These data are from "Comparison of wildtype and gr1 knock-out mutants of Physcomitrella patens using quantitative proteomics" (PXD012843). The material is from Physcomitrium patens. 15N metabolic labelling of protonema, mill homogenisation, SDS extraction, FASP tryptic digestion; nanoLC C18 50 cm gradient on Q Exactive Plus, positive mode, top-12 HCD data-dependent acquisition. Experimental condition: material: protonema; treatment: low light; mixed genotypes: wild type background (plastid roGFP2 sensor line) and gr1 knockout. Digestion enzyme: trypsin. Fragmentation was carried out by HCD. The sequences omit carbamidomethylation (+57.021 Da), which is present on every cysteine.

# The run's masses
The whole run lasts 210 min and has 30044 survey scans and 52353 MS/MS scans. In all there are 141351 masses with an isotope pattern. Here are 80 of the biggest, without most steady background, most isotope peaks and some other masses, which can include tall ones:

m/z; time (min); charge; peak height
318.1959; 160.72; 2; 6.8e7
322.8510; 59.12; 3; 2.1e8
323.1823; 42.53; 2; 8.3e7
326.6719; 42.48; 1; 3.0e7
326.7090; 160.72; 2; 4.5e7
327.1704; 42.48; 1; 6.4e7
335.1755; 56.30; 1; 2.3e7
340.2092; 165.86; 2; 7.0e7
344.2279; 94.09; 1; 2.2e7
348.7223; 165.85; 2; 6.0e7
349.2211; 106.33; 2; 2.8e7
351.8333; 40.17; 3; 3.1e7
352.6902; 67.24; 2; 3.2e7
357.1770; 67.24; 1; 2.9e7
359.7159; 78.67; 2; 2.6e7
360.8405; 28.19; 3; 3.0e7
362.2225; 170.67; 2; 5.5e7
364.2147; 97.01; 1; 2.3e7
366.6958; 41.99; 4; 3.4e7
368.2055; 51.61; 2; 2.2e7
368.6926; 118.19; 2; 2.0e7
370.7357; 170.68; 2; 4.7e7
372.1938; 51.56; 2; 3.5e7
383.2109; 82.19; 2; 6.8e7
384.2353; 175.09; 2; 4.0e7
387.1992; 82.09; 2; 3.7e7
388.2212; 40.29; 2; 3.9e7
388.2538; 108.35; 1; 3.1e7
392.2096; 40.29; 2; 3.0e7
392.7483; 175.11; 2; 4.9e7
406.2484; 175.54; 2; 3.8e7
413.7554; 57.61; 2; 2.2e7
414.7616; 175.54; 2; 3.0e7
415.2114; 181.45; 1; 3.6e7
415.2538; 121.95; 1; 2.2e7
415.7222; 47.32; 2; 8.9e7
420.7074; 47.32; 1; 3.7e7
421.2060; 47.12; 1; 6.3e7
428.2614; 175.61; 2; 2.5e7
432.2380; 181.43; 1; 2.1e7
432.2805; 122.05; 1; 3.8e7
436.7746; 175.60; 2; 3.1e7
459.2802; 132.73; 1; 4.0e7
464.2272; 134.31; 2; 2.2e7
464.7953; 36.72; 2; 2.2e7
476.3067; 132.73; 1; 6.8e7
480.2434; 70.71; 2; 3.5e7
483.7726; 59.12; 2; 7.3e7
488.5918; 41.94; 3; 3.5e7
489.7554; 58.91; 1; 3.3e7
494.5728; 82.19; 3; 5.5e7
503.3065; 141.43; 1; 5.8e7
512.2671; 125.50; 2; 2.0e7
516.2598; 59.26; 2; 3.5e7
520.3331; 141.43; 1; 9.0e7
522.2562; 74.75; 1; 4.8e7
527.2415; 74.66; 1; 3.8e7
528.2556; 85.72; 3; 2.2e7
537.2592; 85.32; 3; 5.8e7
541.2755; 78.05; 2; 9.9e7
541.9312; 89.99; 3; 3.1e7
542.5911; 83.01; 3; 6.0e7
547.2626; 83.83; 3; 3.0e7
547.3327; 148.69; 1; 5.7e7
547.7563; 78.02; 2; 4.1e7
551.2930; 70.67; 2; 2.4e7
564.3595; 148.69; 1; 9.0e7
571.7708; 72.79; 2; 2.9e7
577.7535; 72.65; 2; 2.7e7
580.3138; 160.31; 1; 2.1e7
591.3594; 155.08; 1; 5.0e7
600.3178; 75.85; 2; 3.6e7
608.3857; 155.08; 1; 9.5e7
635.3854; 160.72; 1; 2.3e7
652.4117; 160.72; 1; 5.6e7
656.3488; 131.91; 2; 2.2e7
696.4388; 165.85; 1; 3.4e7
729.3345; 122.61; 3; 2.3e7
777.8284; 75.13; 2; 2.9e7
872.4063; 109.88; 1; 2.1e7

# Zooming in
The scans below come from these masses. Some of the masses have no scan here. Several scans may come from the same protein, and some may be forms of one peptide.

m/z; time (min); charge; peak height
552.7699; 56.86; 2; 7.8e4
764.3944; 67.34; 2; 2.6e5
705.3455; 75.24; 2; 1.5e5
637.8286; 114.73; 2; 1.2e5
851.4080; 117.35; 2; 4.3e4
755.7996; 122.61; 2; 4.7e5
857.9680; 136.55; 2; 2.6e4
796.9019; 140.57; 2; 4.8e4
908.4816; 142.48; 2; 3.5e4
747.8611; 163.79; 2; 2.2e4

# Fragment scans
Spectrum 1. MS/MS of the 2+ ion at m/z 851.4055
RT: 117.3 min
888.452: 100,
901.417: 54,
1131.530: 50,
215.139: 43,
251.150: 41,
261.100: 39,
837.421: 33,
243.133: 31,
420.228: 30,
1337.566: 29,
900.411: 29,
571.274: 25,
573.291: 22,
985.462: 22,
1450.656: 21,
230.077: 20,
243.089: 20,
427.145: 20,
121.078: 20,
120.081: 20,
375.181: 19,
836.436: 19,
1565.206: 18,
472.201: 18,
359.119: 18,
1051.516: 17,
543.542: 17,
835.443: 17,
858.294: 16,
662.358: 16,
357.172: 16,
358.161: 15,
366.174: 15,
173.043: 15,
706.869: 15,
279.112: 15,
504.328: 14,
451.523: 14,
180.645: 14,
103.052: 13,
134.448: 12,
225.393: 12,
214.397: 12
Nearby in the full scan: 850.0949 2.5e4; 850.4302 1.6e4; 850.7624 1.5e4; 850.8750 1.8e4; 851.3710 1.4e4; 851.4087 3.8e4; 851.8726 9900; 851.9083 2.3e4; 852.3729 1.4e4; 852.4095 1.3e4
Assignment: IEDNVDQPEEICIK [0.99]
From: NAD(P)H-quinone oxidoreductase subunit J, chloroplastic (ndhJ, Q6YXQ8)
Fragment assignments: 888.452 (y7) | 1131.530 (y9) | 215.139 (a2) | 243.133 (b2) | 420.228 (y3) | 571.274 (b5) | 472.201 (b4) | 359.119 (int EDN) | 662.358 (y5) | 358.161 (b3)

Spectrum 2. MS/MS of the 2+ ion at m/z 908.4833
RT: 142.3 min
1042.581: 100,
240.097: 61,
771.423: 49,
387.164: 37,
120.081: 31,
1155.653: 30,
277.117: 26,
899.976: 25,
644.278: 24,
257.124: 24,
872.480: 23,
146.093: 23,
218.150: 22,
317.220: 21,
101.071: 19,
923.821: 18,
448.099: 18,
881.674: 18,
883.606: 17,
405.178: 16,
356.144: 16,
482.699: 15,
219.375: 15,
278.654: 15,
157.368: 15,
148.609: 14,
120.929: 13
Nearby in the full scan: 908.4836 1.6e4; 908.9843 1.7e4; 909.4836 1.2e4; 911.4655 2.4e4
Assignment: QQFEQIGLTPEEVVAK [0.90]
From: Protein TIC 40, chloroplastic (LOC112281830, A0A2K1KQ09)
Fragment assignments: 1042.581 (y10) | 240.097 (b2-NH3) | 771.423 (y7) | 387.164 (b3-NH3) | 120.081 (imm(F)) | 1155.653 (y11) | 277.117 (int FE) | 899.976 (prec-NH3++) | 644.278 (b5-NH3) | 257.124 (b2) | 872.480 (y8) | 218.150 (y2) | 317.220 (y3) | 101.071 (a1) | 405.178 (int QFE) | 356.144 (int PEE)

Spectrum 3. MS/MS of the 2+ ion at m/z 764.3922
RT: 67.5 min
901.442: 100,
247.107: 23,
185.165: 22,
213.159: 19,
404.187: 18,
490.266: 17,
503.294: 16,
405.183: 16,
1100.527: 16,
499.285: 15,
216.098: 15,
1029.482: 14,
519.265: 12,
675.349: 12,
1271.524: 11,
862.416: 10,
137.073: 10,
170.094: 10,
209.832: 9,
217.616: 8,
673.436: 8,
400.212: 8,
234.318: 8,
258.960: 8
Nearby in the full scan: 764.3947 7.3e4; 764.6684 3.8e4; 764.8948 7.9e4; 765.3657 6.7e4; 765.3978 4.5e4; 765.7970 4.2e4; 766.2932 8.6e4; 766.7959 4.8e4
Assignment: VLSQAQPEGDGATVR [0.90]
From: Pirin-like protein (LOC112273478, A0A2K1L0Z1)
Fragment assignments: 901.442 (y9) | 185.165 (a2) | 213.159 (b2) | 503.294 (y5) | 1100.527 (y11) | 499.285 (b5) | 216.098 (int SQ) | 1029.482 (y10) | 675.349 (y7)

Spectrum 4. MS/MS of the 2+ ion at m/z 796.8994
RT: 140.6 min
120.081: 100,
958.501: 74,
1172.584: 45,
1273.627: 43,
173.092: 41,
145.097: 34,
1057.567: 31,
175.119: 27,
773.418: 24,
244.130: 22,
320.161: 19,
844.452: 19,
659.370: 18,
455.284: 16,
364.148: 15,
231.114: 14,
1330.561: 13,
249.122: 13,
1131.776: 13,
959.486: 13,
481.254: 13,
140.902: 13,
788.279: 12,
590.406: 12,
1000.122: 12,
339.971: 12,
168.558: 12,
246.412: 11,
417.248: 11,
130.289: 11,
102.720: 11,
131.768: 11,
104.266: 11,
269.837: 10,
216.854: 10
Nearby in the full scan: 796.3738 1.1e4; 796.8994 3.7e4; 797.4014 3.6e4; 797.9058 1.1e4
Assignment: TAFTDVNANEILER [0.99]
From: a variant or close relative of Protein TIC 40, chloroplastic (LOC112281830, A0A2K1KQ09)
Fragment assignments: 120.081 (imm(F)) | 958.501 (y8) | 1172.584 (y10) | 1273.627 (y11) | 173.092 (b2) | 145.097 (a2) | 1057.567 (y9) | 175.119 (y1) | 773.418 (y6) | 320.161 (b3) | 844.452 (y7) | 659.370 (y5) | 364.148 (int FTD) | 231.114 (int FT-H2O) | 249.122 (int FT) | 417.248 (y3)

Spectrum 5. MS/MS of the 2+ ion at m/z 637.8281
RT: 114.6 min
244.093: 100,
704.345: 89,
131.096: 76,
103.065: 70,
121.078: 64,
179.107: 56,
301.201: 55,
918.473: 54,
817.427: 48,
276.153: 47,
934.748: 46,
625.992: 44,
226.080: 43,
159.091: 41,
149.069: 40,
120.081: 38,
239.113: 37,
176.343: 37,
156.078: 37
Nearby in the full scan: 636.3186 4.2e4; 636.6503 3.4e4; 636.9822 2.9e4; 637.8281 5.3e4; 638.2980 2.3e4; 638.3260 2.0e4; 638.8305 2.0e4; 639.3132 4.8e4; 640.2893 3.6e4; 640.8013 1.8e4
Assignment: ENLTLGEIEEK [0.99]
From: Photosystem I assembly protein Ycf4 (ycf4, Q6YXR4)
Fragment assignments: 244.093 (b2) | 704.345 (y6) | 918.473 (y8) | 817.427 (y7) | 276.153 (y2) | 226.080 (b2-H2O)

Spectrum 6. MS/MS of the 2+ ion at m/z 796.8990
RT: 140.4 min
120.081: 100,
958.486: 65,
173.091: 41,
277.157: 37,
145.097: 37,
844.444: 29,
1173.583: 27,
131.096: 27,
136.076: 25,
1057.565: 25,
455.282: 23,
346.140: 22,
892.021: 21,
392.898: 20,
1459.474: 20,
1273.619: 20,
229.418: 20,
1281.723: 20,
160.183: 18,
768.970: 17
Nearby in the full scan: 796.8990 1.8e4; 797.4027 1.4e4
Same precursor as scan 4 and at about the same time. Recurring here: that scan's b2, y7, y8, y9 and y11.
Assignment: TAFTDVNANEILER [0.90]
From: a variant or close relative of Protein TIC 40, chloroplastic (LOC112281830, A0A2K1KQ09)
Fragment assignments: 120.081 (imm(F)) | 958.486 (y8) | 173.091 (b2) | 145.097 (a2) | 844.444 (y7) | 1057.565 (y9) | 1273.619 (y11)

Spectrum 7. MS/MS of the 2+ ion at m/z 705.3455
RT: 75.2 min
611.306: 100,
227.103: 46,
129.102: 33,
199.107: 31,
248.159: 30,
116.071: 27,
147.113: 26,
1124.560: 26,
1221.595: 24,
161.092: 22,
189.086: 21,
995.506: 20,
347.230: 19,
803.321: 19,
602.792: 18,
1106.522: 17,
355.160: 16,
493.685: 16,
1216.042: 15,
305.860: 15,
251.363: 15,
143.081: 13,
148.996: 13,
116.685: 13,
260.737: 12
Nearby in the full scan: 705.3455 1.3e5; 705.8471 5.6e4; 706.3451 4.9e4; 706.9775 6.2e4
Assignment: STPEQEEYVVTK [0.99]
From: Protein TIC 40, chloroplastic (LOC112281830, A0A2K1KQ09)
Fragment assignments: 611.306 (y10++) | 227.103 (int PE) | 129.102 (y1-H2O) | 199.107 (int TP) | 248.159 (y2) | 147.113 (y1) | 1124.560 (y9) | 1221.595 (y10) | 161.092 (a2) | 189.086 (b2) | 995.506 (y8) | 347.230 (y3) | 602.792 (y10-NH3++) | 1106.522 (y9-H2O) | 355.160 (int PEQ)

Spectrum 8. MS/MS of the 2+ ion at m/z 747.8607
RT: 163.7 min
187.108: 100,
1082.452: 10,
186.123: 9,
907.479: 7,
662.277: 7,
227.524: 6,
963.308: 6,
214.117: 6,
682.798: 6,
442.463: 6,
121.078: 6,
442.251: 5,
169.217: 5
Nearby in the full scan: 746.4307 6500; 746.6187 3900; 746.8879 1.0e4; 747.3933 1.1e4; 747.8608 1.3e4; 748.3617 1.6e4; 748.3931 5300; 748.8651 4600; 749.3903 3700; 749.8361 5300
Assignment: YPTANDFGSEIIPA [0.60] / other [0.40]
From: Glucose-1-phosphate adenylyltransferase (LOC112288026, A9TWI2), if the peptide is right
Fragment assignments: 187.108 (y2) | 1082.452 (b10) | 662.277 (b6)

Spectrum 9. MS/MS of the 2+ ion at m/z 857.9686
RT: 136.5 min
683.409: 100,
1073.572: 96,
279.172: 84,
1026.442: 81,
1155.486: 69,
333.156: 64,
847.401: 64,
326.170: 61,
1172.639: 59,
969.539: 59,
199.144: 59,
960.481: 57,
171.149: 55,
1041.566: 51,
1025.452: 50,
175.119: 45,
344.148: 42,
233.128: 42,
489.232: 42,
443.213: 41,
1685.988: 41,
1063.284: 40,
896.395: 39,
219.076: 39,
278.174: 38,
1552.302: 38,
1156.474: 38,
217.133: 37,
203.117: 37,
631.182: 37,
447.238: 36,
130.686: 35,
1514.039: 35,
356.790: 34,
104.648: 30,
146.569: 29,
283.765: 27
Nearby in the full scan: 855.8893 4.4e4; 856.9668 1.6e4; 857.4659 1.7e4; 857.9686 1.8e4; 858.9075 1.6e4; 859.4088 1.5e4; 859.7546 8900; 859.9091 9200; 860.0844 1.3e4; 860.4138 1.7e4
Assignment: VVEDVVILSGDHLYR as its M+1 isotope [0.99]
From: Glucose-1-phosphate adenylyltransferase (LOC112288026, A9TWI2)
Fragment assignments: 1073.572 (y9) | 847.401 (y7) | 1172.639 (y10) | 199.144 (b2) | 960.481 (y8) | 171.149 (a2) | 175.119 (y1) | 344.148 (int VED) | 443.213 (b4)

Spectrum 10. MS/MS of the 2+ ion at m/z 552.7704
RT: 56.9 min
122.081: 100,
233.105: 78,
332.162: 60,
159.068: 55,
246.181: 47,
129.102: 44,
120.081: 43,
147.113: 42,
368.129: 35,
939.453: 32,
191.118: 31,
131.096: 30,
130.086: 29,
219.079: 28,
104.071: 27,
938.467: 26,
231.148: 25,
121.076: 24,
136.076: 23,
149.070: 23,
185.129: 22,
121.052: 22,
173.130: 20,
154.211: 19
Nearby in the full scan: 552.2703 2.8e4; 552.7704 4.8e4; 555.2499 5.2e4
Assignment: unassigned

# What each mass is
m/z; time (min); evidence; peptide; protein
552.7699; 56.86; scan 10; unknown; -
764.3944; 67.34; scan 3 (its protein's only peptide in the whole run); VLSQAQPEGDGATVR; Pirin-like protein (A0A2K1L0Z1) (rests on one peptide)
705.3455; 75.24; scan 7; STPEQEEYVVTK; Protein TIC 40, chloroplastic (A0A2K1KQ09)
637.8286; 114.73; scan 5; ENLTLGEIEEK; ycf4
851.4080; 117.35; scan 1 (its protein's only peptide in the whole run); IEDNVDQPEEICIK; ndhJ (rests on one peptide)
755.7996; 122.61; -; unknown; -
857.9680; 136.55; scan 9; VVEDVVILSGDHLYR as its M+1 isotope; Glucose-1-phosphate adenylyltransferase (A9TWI2)
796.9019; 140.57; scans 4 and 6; TAFTDVNANEILER; a variant or close relative of Protein TIC 40, chloroplastic (A0A2K1KQ09)
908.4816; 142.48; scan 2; QQFEQIGLTPEEVVAK; Protein TIC 40, chloroplastic (A0A2K1KQ09)
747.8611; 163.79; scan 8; YPTANDFGSEIIPA (uncertain); Glucose-1-phosphate adenylyltransferase (A9TWI2), if the peptide is right

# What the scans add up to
- Scans 2, 4, 6 and 7: 3 peptides of Protein TIC 40, chloroplastic (LOC112281830, A0A2K1KQ09) or of its close relatives.